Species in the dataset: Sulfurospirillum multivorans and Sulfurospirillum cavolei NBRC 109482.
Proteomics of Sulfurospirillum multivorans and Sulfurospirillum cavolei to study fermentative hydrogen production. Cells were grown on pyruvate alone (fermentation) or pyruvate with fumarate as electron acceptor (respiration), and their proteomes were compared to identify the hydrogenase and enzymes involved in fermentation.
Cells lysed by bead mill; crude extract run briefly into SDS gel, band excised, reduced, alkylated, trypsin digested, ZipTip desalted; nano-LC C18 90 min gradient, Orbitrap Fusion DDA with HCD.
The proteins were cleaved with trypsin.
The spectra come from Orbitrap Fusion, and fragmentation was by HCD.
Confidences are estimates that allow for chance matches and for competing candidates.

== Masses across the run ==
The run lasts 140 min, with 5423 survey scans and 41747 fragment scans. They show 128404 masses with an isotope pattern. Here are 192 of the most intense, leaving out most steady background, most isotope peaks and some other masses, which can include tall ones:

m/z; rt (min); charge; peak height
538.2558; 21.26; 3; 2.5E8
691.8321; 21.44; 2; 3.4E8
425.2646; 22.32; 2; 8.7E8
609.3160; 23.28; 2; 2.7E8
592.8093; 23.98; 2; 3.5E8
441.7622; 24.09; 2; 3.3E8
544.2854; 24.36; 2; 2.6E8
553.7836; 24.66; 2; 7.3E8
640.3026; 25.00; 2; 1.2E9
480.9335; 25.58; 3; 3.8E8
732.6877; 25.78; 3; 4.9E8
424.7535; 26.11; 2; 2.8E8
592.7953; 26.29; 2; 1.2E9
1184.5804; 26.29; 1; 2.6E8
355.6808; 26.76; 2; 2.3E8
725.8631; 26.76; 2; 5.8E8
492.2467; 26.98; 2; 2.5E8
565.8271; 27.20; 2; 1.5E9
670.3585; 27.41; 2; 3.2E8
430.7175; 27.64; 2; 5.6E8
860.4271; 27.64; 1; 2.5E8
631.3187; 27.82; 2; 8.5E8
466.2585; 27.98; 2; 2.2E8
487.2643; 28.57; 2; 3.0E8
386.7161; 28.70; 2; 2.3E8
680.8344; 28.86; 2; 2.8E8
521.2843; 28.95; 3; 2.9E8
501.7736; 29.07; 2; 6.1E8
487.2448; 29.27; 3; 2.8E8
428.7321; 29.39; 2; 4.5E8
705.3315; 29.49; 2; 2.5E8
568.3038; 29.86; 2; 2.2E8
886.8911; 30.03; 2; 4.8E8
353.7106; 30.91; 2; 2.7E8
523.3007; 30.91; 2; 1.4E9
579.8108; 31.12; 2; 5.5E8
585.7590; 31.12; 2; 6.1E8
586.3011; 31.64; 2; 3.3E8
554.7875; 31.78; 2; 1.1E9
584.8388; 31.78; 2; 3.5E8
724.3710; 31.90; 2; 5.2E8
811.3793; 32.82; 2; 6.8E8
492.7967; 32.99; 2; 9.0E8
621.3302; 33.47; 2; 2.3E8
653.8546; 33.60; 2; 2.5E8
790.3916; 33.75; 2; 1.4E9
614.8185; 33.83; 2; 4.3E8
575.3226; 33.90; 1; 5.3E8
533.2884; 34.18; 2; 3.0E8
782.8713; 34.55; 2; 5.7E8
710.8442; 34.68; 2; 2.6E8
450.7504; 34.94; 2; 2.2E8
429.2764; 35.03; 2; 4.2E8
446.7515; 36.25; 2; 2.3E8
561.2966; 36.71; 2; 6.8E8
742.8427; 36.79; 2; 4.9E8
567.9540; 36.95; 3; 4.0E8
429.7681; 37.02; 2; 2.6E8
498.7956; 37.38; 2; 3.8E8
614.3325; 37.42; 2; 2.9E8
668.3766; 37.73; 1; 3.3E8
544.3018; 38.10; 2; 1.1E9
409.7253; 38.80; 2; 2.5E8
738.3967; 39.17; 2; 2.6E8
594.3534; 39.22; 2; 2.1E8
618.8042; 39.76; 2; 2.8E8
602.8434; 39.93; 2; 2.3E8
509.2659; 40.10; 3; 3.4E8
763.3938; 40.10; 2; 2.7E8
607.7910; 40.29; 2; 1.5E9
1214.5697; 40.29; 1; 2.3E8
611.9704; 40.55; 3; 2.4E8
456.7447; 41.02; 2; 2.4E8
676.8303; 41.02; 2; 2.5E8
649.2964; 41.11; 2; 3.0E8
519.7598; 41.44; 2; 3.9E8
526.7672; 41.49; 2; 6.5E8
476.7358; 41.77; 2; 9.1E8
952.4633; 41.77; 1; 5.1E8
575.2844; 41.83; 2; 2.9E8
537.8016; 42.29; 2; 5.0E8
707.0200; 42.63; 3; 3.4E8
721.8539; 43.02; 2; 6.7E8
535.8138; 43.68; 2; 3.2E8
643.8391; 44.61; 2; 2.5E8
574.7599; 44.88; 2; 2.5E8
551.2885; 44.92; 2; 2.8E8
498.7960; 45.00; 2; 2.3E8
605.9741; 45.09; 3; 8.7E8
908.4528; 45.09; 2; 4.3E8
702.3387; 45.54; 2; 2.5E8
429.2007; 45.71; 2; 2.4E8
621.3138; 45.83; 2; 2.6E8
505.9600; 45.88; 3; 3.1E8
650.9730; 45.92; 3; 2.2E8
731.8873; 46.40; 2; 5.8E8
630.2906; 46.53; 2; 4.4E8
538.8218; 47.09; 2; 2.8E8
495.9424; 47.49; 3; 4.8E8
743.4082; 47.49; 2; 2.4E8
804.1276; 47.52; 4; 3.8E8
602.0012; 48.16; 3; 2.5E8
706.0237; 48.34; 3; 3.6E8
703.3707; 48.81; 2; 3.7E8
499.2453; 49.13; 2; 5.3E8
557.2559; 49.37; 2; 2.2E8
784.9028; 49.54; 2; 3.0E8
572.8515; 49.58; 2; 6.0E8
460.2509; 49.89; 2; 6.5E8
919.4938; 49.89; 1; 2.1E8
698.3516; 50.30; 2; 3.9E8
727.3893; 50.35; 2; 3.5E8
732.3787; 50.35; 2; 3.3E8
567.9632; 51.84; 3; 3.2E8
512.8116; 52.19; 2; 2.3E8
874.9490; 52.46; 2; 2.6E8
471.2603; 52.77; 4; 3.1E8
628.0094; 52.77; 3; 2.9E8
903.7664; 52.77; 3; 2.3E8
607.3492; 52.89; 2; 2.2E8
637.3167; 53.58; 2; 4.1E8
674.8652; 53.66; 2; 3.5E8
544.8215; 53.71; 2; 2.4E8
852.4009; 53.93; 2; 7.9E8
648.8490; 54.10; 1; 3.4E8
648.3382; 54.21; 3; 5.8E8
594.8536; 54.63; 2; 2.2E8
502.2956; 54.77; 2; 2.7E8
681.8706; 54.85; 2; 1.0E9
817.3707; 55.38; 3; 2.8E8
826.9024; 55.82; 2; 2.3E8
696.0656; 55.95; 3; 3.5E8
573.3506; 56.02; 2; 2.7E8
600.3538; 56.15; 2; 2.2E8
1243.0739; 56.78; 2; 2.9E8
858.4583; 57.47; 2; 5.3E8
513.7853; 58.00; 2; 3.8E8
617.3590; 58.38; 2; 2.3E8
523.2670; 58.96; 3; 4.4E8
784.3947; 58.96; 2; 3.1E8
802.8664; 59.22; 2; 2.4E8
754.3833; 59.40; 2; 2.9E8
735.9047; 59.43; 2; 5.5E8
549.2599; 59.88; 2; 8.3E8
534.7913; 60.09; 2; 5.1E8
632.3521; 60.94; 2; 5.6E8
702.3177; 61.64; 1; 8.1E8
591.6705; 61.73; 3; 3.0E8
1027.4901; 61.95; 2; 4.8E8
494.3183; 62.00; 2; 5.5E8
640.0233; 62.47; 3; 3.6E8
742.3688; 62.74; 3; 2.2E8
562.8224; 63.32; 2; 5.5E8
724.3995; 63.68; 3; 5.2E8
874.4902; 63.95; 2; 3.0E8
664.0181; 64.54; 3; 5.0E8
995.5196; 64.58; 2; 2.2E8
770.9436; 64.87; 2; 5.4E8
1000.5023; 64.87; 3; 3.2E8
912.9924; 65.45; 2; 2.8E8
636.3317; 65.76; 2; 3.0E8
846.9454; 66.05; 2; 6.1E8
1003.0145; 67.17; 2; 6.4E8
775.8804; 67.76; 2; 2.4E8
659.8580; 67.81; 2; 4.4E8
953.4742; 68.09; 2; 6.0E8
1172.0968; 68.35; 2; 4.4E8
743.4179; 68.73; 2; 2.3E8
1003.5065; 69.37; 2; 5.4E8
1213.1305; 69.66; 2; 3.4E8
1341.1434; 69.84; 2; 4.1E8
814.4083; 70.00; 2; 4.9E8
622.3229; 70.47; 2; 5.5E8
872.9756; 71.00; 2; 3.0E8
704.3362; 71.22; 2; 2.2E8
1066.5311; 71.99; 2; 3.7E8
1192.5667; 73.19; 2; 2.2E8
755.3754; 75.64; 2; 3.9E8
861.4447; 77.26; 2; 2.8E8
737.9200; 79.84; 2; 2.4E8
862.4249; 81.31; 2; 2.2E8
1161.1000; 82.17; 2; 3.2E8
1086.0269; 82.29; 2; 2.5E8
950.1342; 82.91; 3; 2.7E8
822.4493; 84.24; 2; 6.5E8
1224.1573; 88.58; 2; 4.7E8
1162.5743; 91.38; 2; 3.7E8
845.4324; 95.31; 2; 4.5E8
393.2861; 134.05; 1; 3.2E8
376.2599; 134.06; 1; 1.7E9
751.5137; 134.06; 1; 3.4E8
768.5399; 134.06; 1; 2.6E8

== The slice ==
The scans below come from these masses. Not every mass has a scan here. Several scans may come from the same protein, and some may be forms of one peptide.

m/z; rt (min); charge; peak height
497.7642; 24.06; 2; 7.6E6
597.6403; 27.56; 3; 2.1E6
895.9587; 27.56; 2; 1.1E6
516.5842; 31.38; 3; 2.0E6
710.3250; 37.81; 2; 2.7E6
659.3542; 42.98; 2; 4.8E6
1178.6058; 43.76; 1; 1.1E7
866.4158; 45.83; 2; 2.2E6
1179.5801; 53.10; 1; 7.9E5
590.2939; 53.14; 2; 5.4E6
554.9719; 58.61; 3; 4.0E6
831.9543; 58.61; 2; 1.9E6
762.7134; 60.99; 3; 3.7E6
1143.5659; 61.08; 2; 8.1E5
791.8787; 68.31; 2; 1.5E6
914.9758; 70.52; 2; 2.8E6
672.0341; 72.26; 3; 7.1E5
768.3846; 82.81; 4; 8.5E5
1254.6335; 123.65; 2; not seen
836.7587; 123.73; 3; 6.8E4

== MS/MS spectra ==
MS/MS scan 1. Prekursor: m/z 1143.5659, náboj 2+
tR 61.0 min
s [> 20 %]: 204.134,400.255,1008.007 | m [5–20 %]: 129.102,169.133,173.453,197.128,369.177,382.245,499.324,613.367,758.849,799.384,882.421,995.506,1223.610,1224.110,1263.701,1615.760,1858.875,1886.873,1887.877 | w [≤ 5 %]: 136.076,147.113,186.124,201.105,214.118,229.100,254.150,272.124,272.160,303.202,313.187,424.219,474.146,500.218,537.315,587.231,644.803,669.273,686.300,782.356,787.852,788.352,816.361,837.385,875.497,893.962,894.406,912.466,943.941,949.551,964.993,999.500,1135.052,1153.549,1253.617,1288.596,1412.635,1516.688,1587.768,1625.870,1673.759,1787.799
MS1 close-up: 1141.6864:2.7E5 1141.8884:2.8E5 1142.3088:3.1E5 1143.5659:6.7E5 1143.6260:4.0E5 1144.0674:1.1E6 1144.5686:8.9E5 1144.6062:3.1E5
Best hit: GVDPMPVWRDEEYVNVPVGK 99%
From: Polysulfide reductase, chain A (SMUL_3275, A0AA86APE7)
Labelled peaks: 129.102 [a2] | 136.076 [immonium Y] | 147.113 [y1] | 169.133 [int. PV-CO] | 186.124 [y2-H2O] | 197.128 [int. PV] | 201.105 [int. PM-CO] | 204.134 [y2] | 214.118 [int. VN] | 229.100 [int. PM] | 254.150 [int. PVG] | 272.124 [b3] | 303.202 [y3] | 313.187 [int. VNV] | 369.177 [b4] | 382.245 [y4-H2O] | 400.255 [y4] | 499.324 [y5] | 500.218 [b5] | 613.367 [y6] | 787.852 [b13++] | 788.352 [b13++ 13C] | 837.385 [b14++] | 875.497 [y8] | 882.421 [b8] | 893.962 [y15++] | 894.406 [b15++] | 943.941 [b16++] | 999.500 [y17-NH3++] | 1008.007 [y17++] | 1135.052 [precursor-NH3++] | 1153.549 [b10] | 1673.759 [b14] | 1787.799 [b15] | 1858.875 [a16] | 1886.873 [b16] | 1887.877 [b16 13C]

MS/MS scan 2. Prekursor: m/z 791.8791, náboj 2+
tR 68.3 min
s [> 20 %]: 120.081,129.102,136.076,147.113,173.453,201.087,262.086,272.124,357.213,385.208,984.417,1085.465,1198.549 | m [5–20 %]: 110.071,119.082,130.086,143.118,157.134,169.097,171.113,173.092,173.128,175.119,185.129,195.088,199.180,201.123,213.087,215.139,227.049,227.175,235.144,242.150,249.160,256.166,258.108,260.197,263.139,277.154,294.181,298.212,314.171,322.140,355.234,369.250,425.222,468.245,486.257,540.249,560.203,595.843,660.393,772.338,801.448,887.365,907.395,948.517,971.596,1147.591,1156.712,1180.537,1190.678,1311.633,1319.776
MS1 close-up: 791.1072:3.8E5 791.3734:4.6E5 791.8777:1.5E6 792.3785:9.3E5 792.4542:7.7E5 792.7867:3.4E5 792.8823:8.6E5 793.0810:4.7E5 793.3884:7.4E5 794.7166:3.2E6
Best hit: AEAILTPDTMDMFK 99%
From: Polysulfide reductase, chain A (SMUL_3275, A0AA86APE7)
Labelled peaks: 120.081 [immonium F] | 129.102 [y1-H2O] | 130.086 [y1-NH3] | 147.113 [y1] | 157.134 [int. AI-CO] | 173.092 [a2] | 185.129 [int. AI] | 199.180 [int. IL-CO] | 201.087 [b2] | 213.087 [int. PD] | 215.139 [int. LT] | 227.175 [int. IL] | 272.124 [b3] | 277.154 [y2-NH3] | 294.181 [y2] | 298.212 [int. AIL] | 314.171 [int. EAI] | 357.213 [a4] | 385.208 [b4] | 425.222 [y3] | 540.249 [y4] | 560.203 [int. PDTMD] | 772.338 [y6] | 887.365 [y7] | 984.417 [y8] | 1085.465 [y9] | 1180.537 [y10-H2O] | 1198.549 [y10] | 1311.633 [y11]

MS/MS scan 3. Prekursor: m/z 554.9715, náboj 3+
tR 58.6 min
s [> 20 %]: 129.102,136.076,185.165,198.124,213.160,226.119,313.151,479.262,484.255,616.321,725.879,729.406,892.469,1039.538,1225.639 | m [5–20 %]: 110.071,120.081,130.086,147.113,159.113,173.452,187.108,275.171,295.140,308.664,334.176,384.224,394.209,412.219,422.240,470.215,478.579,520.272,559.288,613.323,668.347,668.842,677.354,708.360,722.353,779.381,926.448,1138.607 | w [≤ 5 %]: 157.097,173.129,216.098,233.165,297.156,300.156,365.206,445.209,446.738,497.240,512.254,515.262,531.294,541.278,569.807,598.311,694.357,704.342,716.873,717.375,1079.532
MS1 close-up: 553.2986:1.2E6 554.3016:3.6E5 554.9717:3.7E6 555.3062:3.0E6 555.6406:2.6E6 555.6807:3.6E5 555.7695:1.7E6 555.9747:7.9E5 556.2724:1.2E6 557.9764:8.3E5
Best hit: IVPQSVFYIHGFGAK 99%
From: Polysulfide reductase, chain A (SMUL_3275, A0AA86APE7)
Labelled peaks: 110.071 [immonium H] | 120.081 [immonium F] | 129.102 [y1-H2O] | 130.086 [y1-NH3] | 136.076 [immonium Y] | 147.113 [y1] | 159.113 [int. SV-CO] | 185.165 [a2] | 187.108 [int. SV] | 198.124 [int. PQ-CO] | 213.160 [b2] | 216.098 [int. QS] | 226.119 [int. PQ] | 275.171 [y3] | 295.140 [int. PQS-H2O] | 308.664 [y6++] | 313.151 [int. PQS] | 334.176 [int. SVF] | 365.206 [y7++] | 412.219 [int. VPQS] | 422.240 [y4] | 446.738 [y8++] | 479.262 [y5] | 484.255 [y13+++] | 497.240 [int. SVFY] | 520.272 [y9++] | 559.288 [int. PQSVF] | 569.807 [y10++] | 613.323 [y11++] | 616.321 [y6] | 668.347 [y12-H2O++] | 668.842 [y12-NH3++] | 677.354 [y12++] | 716.873 [y13-H2O++] | 717.375 [y13-H2O++ 13C] | 722.353 [int. PQSVFY] | 725.879 [y13++] | 729.406 [y7] | 892.469 [y8] | 1039.538 [y9] | 1138.607 [y10] | 1225.639 [y11]

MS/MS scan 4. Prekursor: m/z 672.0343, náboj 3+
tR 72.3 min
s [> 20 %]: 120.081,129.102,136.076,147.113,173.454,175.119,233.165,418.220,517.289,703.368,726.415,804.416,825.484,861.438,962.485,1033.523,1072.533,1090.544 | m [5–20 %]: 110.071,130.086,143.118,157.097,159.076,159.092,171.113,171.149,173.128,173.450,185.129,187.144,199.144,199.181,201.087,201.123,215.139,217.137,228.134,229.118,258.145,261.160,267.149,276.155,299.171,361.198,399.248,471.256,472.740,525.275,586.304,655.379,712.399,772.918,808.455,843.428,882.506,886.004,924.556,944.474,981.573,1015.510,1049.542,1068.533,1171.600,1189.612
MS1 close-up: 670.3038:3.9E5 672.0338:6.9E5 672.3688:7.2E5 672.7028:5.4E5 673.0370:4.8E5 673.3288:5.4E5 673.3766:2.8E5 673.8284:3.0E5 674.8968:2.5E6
Best hit: IDKNLAAVVGATGTWVGWR 99%
From: Polysulfide reductase, chain A (SMUL_3275, A0AA86APE7)
Labelled peaks: 129.102 [int. VG-CO] | 143.118 [int. AV-CO] | 157.097 [int. VG] | 159.076 [int. TG] | 159.092 [immonium W] | 171.113 [int. AV] | 171.149 [int. VV-CO] | 175.119 [y1] | 185.129 [int. LA] | 199.144 [int. VV] | 201.123 [a2] | 228.134 [int. NL] | 229.118 [b2] | 299.171 [int. NLA] | 361.198 [y2] | 418.220 [y3] | 471.256 [b4] | 472.740 [y8-H2O++] | 517.289 [y4] | 586.304 [y11-H2O++] | 655.379 [b6] | 703.368 [y5] | 726.415 [b7] | 804.416 [y6] | 808.455 [b8-NH3] | 825.484 [b8] | 843.428 [y7-H2O] | 861.438 [y7] | 924.556 [b9] | 944.474 [y8-H2O] | 962.485 [y8] | 981.573 [b10] | 1015.510 [y9-H2O] | 1033.523 [y9] | 1072.533 [y10-H2O] | 1090.544 [y10] | 1171.600 [y11-H2O] | 1189.612 [y11]

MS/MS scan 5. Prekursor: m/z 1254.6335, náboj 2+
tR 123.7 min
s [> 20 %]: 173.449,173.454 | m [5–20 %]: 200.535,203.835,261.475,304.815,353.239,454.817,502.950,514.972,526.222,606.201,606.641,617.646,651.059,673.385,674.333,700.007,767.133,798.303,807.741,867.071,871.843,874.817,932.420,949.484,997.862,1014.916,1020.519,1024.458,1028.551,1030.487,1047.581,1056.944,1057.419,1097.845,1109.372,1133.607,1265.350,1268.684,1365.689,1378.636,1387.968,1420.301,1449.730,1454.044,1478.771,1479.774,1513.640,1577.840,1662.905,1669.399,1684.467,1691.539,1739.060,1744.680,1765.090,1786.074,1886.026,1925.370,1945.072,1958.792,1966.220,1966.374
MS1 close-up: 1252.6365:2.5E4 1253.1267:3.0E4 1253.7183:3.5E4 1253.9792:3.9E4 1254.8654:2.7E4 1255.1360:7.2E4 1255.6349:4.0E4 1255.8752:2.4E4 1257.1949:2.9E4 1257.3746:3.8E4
Best hit: DNMTNLELVLTMLAEATTAEISK 90%
From: Prophage antirepressor-like protein (SMUL_1145, A0AA86AKL1)
Labelled peaks: 949.484 [y9] | 1020.519 [y10] | 1030.487 [b9] | 1133.607 [y11] | 1365.689 [y13] | 1478.771 [y14] | 1479.774 [y14 13C] | 1577.840 [y15]

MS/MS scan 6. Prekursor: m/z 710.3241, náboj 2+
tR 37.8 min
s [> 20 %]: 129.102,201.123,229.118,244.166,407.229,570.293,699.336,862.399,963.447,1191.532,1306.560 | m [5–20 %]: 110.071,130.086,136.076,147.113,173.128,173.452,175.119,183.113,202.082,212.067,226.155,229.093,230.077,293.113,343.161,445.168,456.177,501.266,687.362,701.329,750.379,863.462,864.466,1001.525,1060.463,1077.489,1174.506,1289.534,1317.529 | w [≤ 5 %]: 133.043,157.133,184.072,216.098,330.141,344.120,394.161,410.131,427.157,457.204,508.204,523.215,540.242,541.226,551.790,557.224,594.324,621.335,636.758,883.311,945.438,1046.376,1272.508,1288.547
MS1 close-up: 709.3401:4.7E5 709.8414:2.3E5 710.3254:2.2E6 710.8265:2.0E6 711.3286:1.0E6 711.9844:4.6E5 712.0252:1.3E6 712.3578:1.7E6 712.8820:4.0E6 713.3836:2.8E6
Best hit: IDNNTYEYYPK 99%
From: Polysulfide reductase, chain A (SMUL_3275, A0AA86APE7)
Labelled peaks: 129.102 [y1-H2O] | 130.086 [y1-NH3] | 136.076 [immonium Y] | 147.113 [y1] | 201.123 [a2] | 202.082 [int. DN-CO] | 216.098 [int. NT] | 226.155 [y2-H2O] | 229.093 [int. NN] | 229.118 [b2] | 230.077 [int. DN] | 244.166 [y2] | 293.113 [int. YE] | 330.141 [int. NNT] | 343.161 [b3] | 344.120 [int. DNN] | 394.161 [int. TYE] | 407.229 [y3] | 445.168 [int. DNNT] | 456.177 [int. YEY] | 457.204 [b4] | 508.204 [int. NTYE] | 540.242 [b5-H2O] | 541.226 [b5-NH3] | 557.224 [int. TYEY] | 570.293 [y4] | 699.336 [y5] | 862.399 [y6] | 945.438 [y7-H2O] | 963.447 [y7] | 1060.463 [y8-NH3] | 1077.489 [y8] | 1174.506 [y9-NH3] | 1191.532 [y9] | 1288.547 [y10-H2O] | 1289.534 [y10-NH3] | 1306.560 [y10]

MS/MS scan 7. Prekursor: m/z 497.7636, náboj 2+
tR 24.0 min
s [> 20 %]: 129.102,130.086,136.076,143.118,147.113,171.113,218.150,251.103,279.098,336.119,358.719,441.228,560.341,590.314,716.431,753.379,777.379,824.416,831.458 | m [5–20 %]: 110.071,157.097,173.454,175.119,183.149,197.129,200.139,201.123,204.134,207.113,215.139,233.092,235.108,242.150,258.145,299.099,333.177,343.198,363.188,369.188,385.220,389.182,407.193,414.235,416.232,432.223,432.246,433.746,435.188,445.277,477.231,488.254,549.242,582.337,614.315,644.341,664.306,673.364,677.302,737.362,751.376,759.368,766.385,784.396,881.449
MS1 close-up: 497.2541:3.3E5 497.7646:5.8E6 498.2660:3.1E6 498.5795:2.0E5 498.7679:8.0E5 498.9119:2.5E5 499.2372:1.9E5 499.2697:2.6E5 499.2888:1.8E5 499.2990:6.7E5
Best hit: AVAYLNSEK 99%
From: Response regulator (SMUL_2358, A0AA86E0D7)
Labelled peaks: 129.102 [y1-H2O] | 130.086 [y1-NH3] | 136.076 [immonium Y] | 143.118 [a2] | 147.113 [y1] | 171.113 [b2] | 242.150 [b3] | 258.145 [y2-H2O] | 363.188 [y3] | 477.231 [y4] | 590.314 [y5] | 753.379 [y6] | 824.416 [y7]

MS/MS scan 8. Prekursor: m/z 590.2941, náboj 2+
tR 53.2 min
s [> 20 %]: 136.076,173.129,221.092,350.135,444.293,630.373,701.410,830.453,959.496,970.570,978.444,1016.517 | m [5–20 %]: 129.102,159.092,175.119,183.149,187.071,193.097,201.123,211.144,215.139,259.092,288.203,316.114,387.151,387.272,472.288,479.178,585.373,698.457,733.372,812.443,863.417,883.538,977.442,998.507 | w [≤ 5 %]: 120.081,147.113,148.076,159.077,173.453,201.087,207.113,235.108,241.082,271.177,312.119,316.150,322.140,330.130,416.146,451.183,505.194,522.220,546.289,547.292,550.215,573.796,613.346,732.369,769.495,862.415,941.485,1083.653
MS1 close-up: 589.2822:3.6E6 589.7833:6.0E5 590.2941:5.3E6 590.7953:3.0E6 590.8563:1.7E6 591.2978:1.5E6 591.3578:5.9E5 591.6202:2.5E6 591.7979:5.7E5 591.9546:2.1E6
Best hit: YGEEAWGVLR 99%
From: Polysulfide reductase, chain A (SMUL_3275, A0AA86APE7)
Labelled peaks: 136.076 [immonium Y] | 159.077 [int. GE-CO] | 159.092 [immonium W] | 175.119 [y1] | 187.071 [int. GE] | 193.097 [a2] | 201.087 [int. EA] | 221.092 [b2] | 241.082 [int. EE-H2O] | 259.092 [int. EE] | 271.177 [y2-NH3] | 288.203 [y2] | 312.119 [int. EEA-H2O] | 316.114 [int. GEE] | 322.140 [a3] | 330.130 [int. EEA] | 350.135 [b3] | 387.151 [int. GEEA] | 387.272 [y3] | 444.293 [y4] | 451.183 [a4] | 479.178 [b4] | 522.220 [a5] | 550.215 [b5] | 613.346 [y5-NH3] | 630.373 [y5] | 701.410 [y6] | 812.443 [y7-H2O] | 830.453 [y7] | 941.485 [y8-H2O] | 959.496 [y8] | 998.507 [y9-H2O] | 1016.517 [y9]

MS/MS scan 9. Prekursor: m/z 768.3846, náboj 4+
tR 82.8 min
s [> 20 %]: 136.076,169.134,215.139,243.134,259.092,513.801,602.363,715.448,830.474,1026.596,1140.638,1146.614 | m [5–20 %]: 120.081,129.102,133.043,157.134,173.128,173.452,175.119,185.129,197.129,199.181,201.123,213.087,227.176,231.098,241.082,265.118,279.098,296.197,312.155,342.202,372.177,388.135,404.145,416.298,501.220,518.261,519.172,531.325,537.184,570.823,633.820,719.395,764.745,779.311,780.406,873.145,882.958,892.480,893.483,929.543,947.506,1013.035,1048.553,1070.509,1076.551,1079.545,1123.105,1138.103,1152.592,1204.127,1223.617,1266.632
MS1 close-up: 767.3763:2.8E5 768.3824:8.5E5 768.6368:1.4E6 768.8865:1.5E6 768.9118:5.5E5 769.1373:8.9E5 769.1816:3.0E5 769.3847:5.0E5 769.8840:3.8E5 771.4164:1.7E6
Best hit: LEEEYDPVAFLHDIC[+57.0215]VNPVDIADLKR 99%
From: Polysulfide reductase, chain A (SMUL_3275, A0AA86APE7)
Labelled peaks: 120.081 [immonium F] | 133.043 [immonium C(cam)] | 136.076 [immonium Y] | 157.134 [int. IA-CO] | 169.134 [int. PV-CO] | 175.119 [y1] | 185.129 [int. IA] | 197.129 [int. PV] | 213.087 [int. DP] | 215.139 [a2] | 231.098 [int. EE-CO] | 241.082 [int. EE-H2O] | 243.134 [b2] | 259.092 [int. EE] | 279.098 [int. YD] | 312.155 [int. DPV] | 372.177 [b3] | 388.135 [int. EEE] | 416.298 [y3] | 501.220 [b4] | 513.801 [y9++] | 531.325 [y4] | 537.184 [int. EEYD] | 570.823 [y10++] | 602.363 [y5] | 715.448 [y6] | 764.745 [y20+++] | 779.311 [b6] | 830.474 [y7] | 882.958 [y15++] | 929.543 [y8] | 1013.035 [y17++] | 1026.596 [y9] | 1048.553 [y18++] | 1138.103 [y20-NH3++] | 1140.638 [y10] | 1146.614 [y20++] | 1204.127 [y21++]

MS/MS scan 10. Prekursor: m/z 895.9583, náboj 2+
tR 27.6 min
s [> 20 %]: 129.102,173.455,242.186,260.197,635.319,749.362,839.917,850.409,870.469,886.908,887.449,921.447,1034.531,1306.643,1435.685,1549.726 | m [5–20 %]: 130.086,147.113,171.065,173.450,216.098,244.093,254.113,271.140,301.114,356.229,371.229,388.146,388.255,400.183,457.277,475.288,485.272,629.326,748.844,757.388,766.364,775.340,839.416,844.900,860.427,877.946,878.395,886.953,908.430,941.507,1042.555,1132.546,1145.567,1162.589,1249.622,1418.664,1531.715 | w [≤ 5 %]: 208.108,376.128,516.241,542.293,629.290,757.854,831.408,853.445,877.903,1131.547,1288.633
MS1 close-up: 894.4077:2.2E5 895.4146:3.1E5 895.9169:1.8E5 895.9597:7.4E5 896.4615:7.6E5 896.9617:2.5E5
Best hit: LKNEGSQLATNC[+57.0215]SQLK 99%
From: Prophage antirepressor-like protein (SMUL_1145, A0AA86AKL1)
Labelled peaks: 129.102 [y1-H2O] | 130.086 [y1-NH3] | 147.113 [y1] | 216.098 [int. SQ] | 242.186 [b2] | 244.093 [int. NE] | 260.197 [y2] | 301.114 [int. NEG] | 356.229 [b3] | 371.229 [y3-NH3] | 376.128 [int. TNC[+57.0215]] | 388.146 [int. NEGS] | 388.255 [y3] | 457.277 [y4-H2O] | 475.288 [y4] | 485.272 [b4] | 542.293 [b5] | 629.326 [b6] | 635.319 [y5] | 749.362 [y6] | 757.388 [b7] | 757.854 [b14-NH3++] | 766.364 [b14++] | 839.416 [y15++] | 839.917 [y15++ 13C] | 850.409 [y7] | 853.445 [b8-NH3] | 870.469 [b8] | 886.953 [precursor-H2O++] | 887.449 [precursor-NH3++] | 921.447 [y8] | 941.507 [b9] | 1034.531 [y9] | 1042.555 [b10] | 1145.567 [y10-NH3] | 1162.589 [y10] | 1249.622 [y11] | 1288.633 [y12-H2O] | 1306.643 [y12] | 1418.664 [y13-NH3] | 1435.685 [y13] | 1531.715 [b14] | 1549.726 [y14]

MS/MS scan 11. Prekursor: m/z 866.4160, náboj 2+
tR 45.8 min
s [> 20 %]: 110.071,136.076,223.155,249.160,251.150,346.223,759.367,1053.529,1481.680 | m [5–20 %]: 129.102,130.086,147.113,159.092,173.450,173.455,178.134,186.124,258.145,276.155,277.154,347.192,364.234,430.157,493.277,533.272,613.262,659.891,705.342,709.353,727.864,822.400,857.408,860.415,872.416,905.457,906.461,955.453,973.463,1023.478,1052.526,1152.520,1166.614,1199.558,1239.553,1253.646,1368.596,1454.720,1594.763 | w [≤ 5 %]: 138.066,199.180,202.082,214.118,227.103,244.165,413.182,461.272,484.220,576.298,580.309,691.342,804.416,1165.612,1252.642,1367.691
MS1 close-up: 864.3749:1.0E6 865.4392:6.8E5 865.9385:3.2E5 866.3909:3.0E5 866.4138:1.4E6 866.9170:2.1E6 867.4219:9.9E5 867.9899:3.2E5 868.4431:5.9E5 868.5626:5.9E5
Best hit: HIIESEYTPEWAEK 99%
From: Polysulfide reductase, chain A (SMUL_3275, A0AA86APE7)
Labelled peaks: 110.071 [immonium H] | 129.102 [y1-H2O] | 130.086 [y1-NH3] | 136.076 [immonium Y] | 147.113 [y1] | 159.092 [immonium W] | 223.155 [a2] | 227.103 [int. PE] | 251.150 [b2] | 258.145 [y2-H2O] | 276.155 [y2] | 346.223 [b3-H2O] | 347.192 [y3] | 364.234 [b3] | 413.182 [int. PEW] | 484.220 [int. PEWA] | 493.277 [b4] | 533.272 [y4] | 580.309 [b5] | 613.262 [int. PEWAE] | 691.342 [b6-H2O] | 709.353 [b6] | 759.367 [y6] | 857.408 [precursor-H2O++] | 860.415 [y7] | 872.416 [b7] | 955.453 [b8-H2O] | 973.463 [b8] | 1023.478 [y8] | 1152.520 [y9] | 1199.558 [b10] | 1239.553 [y10] | 1368.596 [y11] | 1481.680 [y12] | 1594.763 [y13]

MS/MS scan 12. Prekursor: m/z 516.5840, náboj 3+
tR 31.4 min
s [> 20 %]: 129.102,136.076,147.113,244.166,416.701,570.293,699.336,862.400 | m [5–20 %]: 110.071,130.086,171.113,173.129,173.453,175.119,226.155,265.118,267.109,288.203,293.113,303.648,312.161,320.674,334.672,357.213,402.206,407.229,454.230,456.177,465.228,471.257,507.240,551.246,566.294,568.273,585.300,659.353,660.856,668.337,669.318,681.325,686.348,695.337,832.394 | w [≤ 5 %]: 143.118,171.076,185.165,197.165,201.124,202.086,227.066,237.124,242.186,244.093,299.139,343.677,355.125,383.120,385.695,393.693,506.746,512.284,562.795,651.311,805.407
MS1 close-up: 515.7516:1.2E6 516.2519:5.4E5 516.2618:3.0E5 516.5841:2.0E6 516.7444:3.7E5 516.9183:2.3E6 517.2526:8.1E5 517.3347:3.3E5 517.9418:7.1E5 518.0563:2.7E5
Compared with scan 6, this peptide measures about 128.10 Da heavier. Shared peaks include that scan's y1, y2, y3, y4, y5 and y6. Moved by the same mass: that scan's b2 to 357.213 (b3 here), b3 to 471.257 (b4 here), b4 to 585.300 (b5 here).
Best hit: KIDNNTYEYYPK 99%
From: Polysulfide reductase, chain A (SMUL_3275, A0AA86APE7)
Labelled peaks: 129.102 [y1-H2O] | 130.086 [y1-NH3] | 136.076 [immonium Y] | 147.113 [y1] | 226.155 [y2-H2O] | 237.124 [int. TY-CO] | 242.186 [b2] | 244.166 [y2] | 265.118 [int. TY] | 293.113 [int. YE] | 334.672 [b6-H2O++] | 343.677 [b6++] | 357.213 [b3] | 407.229 [y3] | 454.230 [b4-NH3] | 456.177 [int. YEY] | 471.257 [b4] | 568.273 [b5-NH3] | 570.293 [y4] | 585.300 [b5] | 668.337 [b6-H2O] | 669.318 [b6-NH3] | 681.325 [y5-H2O] | 686.348 [b6] | 699.336 [y5] | 862.400 [y6]

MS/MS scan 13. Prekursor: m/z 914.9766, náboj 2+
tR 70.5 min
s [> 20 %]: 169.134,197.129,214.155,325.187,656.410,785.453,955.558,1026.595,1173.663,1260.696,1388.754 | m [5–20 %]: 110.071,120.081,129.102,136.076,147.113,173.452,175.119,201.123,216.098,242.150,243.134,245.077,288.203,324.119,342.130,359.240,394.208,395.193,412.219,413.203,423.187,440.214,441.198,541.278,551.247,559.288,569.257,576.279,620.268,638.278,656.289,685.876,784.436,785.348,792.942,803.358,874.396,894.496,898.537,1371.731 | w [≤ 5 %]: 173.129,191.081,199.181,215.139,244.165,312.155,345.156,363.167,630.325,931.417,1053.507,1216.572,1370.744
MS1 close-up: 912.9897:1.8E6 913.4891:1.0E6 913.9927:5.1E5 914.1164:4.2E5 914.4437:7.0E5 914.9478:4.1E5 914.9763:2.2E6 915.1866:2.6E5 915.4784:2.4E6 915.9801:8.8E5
Best hit: EDPVQSFAGIEPSIAIR 99%
From: Polysulfide reductase, chain A (SMUL_3275, A0AA86APE7)
Labelled peaks: 120.081 [immonium F] | 169.134 [int. PV-CO] | 173.129 [int. SI-CO] | 175.119 [y1] | 197.129 [int. PV] | 201.123 [int. SI] | 215.139 [int. IE-CO] | 216.098 [int. QS] | 242.150 [int. AGI] | 243.134 [int. IE] | 245.077 [b2] | 288.203 [y2] | 312.155 [int. DPV] | 324.119 [b3-H2O] | 325.187 [int. PVQ] | 342.130 [b3] | 345.156 [int. QSF-H2O] | 359.240 [y3] | 363.167 [int. QSF] | 412.219 [int. PVQS] | 413.203 [a4] | 423.187 [b4-H2O] | 440.214 [int. DPVQ] | 441.198 [b4] | 551.247 [b5-H2O] | 559.288 [int. PVQSF] | 569.257 [b5] | 630.325 [int. PVQSFA] | 638.278 [b6-H2O] | 656.289 [b6] | 656.410 [y6] | 685.876 [y13-H2O++] | 784.436 [y15-NH3++] | 785.348 [b7-H2O] | 785.453 [y7] | 792.942 [y15++] | 803.358 [b7] | 874.396 [b8] | 898.537 [y8] | 931.417 [b9] | 955.558 [y9] | 1026.595 [y10] | 1173.663 [y11] | 1260.696 [y12] | 1370.744 [y13-H2O] | 1371.731 [y13-NH3] | 1388.754 [y13]

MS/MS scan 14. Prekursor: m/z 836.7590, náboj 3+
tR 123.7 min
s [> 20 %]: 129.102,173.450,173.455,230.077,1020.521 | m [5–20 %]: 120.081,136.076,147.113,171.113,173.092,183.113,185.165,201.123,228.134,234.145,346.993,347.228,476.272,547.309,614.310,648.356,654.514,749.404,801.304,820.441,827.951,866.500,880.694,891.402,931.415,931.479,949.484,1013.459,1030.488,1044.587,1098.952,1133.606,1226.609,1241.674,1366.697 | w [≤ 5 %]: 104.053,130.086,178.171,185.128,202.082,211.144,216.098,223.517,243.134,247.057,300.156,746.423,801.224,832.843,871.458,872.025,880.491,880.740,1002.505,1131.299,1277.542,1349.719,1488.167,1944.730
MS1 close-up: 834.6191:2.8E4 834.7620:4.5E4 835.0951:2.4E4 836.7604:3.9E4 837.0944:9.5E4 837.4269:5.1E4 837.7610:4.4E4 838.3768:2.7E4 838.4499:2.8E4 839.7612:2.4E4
Same neutral mass as scan 5, in a different charge state and at about the same time. Shared peaks include scan 5's b9, y9, y10 and y11.
Best hit: DNMTNLELVLTMLAEATTAEISK 99%
From: Prophage antirepressor-like protein (SMUL_1145, A0AA86AKL1)
Labelled peaks: 104.053 [immonium M] | 129.102 [y1-H2O] | 130.086 [y1-NH3] | 147.113 [y1] | 202.082 [a2] | 230.077 [b2] | 234.145 [y2] | 347.228 [y3] | 476.272 [y4] | 547.309 [y5] | 648.356 [y6] | 749.404 [y7] | 801.304 [b7-NH3] | 820.441 [y8] | 931.415 [b8] | 931.479 [y9-H2O] | 949.484 [y9] | 1002.505 [y10-H2O] | 1013.459 [b9-NH3] | 1020.521 [y10] | 1030.488 [b9] | 1133.606 [y11] | 1226.609 [b11-H2O]

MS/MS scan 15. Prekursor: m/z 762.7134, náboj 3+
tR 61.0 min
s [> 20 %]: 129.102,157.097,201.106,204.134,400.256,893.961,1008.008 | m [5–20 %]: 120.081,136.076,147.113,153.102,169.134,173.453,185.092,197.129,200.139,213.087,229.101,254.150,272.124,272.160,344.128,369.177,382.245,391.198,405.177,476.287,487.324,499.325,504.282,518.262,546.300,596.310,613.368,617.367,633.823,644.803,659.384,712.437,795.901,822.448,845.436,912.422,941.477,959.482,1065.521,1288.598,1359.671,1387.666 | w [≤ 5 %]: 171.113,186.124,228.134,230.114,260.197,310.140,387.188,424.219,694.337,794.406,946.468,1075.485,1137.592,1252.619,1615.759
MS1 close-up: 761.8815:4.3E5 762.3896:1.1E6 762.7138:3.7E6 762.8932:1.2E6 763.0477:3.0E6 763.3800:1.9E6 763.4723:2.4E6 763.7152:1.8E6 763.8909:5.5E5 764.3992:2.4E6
The same neutral mass as scan 1, in a different charge state and at about the same time. The peaks in common include that scan's b4, y1, y2, y4, y5, y6, y15++ and y17++.
Best hit: GVDPMPVWRDEEYVNVPVGK 99%
From: Polysulfide reductase, chain A (SMUL_3275, A0AA86APE7)
Labelled peaks: 129.102 [a2] | 136.076 [immonium Y] | 147.113 [y1] | 157.097 [b2] | 169.134 [int. PV-CO] | 185.092 [int. DP-CO] | 186.124 [y2-H2O] | 197.129 [int. PV] | 201.106 [int. PM-CO] | 204.134 [y2] | 213.087 [int. DP] | 229.101 [int. PM] | 254.150 [int. PVG] | 272.124 [b3] | 344.128 [int. DPM] | 369.177 [b4] | 382.245 [y4-H2O] | 400.256 [y4] | 499.325 [y5] | 613.368 [y6] | 712.437 [y7] | 795.901 [y13++] | 845.436 [y14++] | 893.961 [y15++] | 959.482 [y16++] | 1008.008 [y17++] | 1065.521 [y18++]

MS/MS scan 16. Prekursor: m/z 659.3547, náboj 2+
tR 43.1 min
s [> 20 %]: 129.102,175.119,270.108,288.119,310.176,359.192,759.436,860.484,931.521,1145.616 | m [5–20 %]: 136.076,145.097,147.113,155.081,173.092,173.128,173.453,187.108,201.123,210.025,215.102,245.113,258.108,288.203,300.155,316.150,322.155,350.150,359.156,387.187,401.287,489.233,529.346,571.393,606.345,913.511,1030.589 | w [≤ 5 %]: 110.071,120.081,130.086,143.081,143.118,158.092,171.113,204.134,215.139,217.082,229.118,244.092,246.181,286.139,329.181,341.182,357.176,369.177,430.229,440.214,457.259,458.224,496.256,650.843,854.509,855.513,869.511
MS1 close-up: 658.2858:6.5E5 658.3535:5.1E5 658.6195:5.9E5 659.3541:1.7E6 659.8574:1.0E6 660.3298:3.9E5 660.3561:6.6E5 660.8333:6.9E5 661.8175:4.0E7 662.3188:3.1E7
Best hit: ATDVATTEQLLR 99%
From: Prophage antirepressor-like protein (SMUL_1145, A0AA86AKL1)
Labelled peaks: 143.118 [int. VA-CO] | 145.097 [a2] | 155.081 [b2-H2O] | 158.092 [y1-NH3] | 171.113 [int. VA] | 173.092 [b2] | 175.119 [y1] | 187.108 [int. DV-CO] | 215.102 [int. DV] | 217.082 [int. TD] | 258.108 [int. EQ] | 270.108 [b3-H2O] | 286.139 [int. DVA] | 288.119 [b3] | 288.203 [y2] | 316.150 [int. TDV] | 359.156 [int. TEQ] | 359.192 [a4] | 369.177 [b4-H2O] | 387.187 [b4] | 401.287 [y3] | 430.229 [a5] | 440.214 [b5-H2O] | 457.259 [y8-H2O++] | 458.224 [b5] | 529.346 [y4] | 650.843 [precursor-NH3++] | 759.436 [y6] | 860.484 [y7] | 913.511 [y8-H2O] | 931.521 [y8] | 1030.589 [y9] | 1145.616 [y10]

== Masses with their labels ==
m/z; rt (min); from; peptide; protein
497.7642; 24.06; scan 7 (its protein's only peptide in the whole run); AVAYLNSEK; Response regulator (A0AA86E0D7) (rests on one peptide)
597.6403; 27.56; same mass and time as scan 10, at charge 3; LKNEGSQLATNC[+57.0215]SQLK; Prophage antirepressor-like protein (A0AA86AKL1)
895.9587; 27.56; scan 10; LKNEGSQLATNC[+57.0215]SQLK; Prophage antirepressor-like protein (A0AA86AKL1)
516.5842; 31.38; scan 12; KIDNNTYEYYPK; Polysulfide reductase, chain A (A0AA86APE7)
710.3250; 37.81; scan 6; IDNNTYEYYPK; Polysulfide reductase, chain A (A0AA86APE7)
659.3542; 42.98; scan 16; ATDVATTEQLLR; Prophage antirepressor-like protein (A0AA86AKL1)
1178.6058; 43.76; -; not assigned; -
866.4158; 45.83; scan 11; HIIESEYTPEWAEK; Polysulfide reductase, chain A (A0AA86APE7)
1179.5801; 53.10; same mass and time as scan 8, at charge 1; YGEEAWGVLR; Polysulfide reductase, chain A (A0AA86APE7)
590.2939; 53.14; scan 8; YGEEAWGVLR; Polysulfide reductase, chain A (A0AA86APE7)
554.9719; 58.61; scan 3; IVPQSVFYIHGFGAK; Polysulfide reductase, chain A (A0AA86APE7)
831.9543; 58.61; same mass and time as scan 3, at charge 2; IVPQSVFYIHGFGAK; Polysulfide reductase, chain A (A0AA86APE7)
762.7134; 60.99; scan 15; GVDPMPVWRDEEYVNVPVGK; Polysulfide reductase, chain A (A0AA86APE7)
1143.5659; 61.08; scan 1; GVDPMPVWRDEEYVNVPVGK; Polysulfide reductase, chain A (A0AA86APE7)
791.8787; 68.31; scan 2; AEAILTPDTMDMFK; Polysulfide reductase, chain A (A0AA86APE7)
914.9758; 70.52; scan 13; EDPVQSFAGIEPSIAIR; Polysulfide reductase, chain A (A0AA86APE7)
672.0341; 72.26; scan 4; IDKNLAAVVGATGTWVGWR; Polysulfide reductase, chain A (A0AA86APE7)
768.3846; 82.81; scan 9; LEEEYDPVAFLHDIC[+57.0215]VNPVDIADLKR; Polysulfide reductase, chain A (A0AA86APE7)
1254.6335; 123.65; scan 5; DNMTNLELVLTMLAEATTAEISK; Prophage antirepressor-like protein (A0AA86AKL1)
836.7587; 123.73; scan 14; DNMTNLELVLTMLAEATTAEISK; Prophage antirepressor-like protein (A0AA86AKL1)

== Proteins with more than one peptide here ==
- Scans 1, 2, 3, 4, 6, 8, 9, 11, 12, 13 and 15: 10 peptides of Polysulfide reductase, chain A (SMUL_3275, A0AA86APE7). These scans cover residues 213-226, 295-308, 393-411, 480-496, 575-584, 599-610, 620-645, 665-684 and 752-766 of its 807 residues.
- Scans 5, 10, 14 and 16: 3 peptides of Prophage antirepressor-like protein (SMUL_1145, A0AA86AKL1). These scans cover residues 51-66, 76-87 and 199-221 of its 270 residues.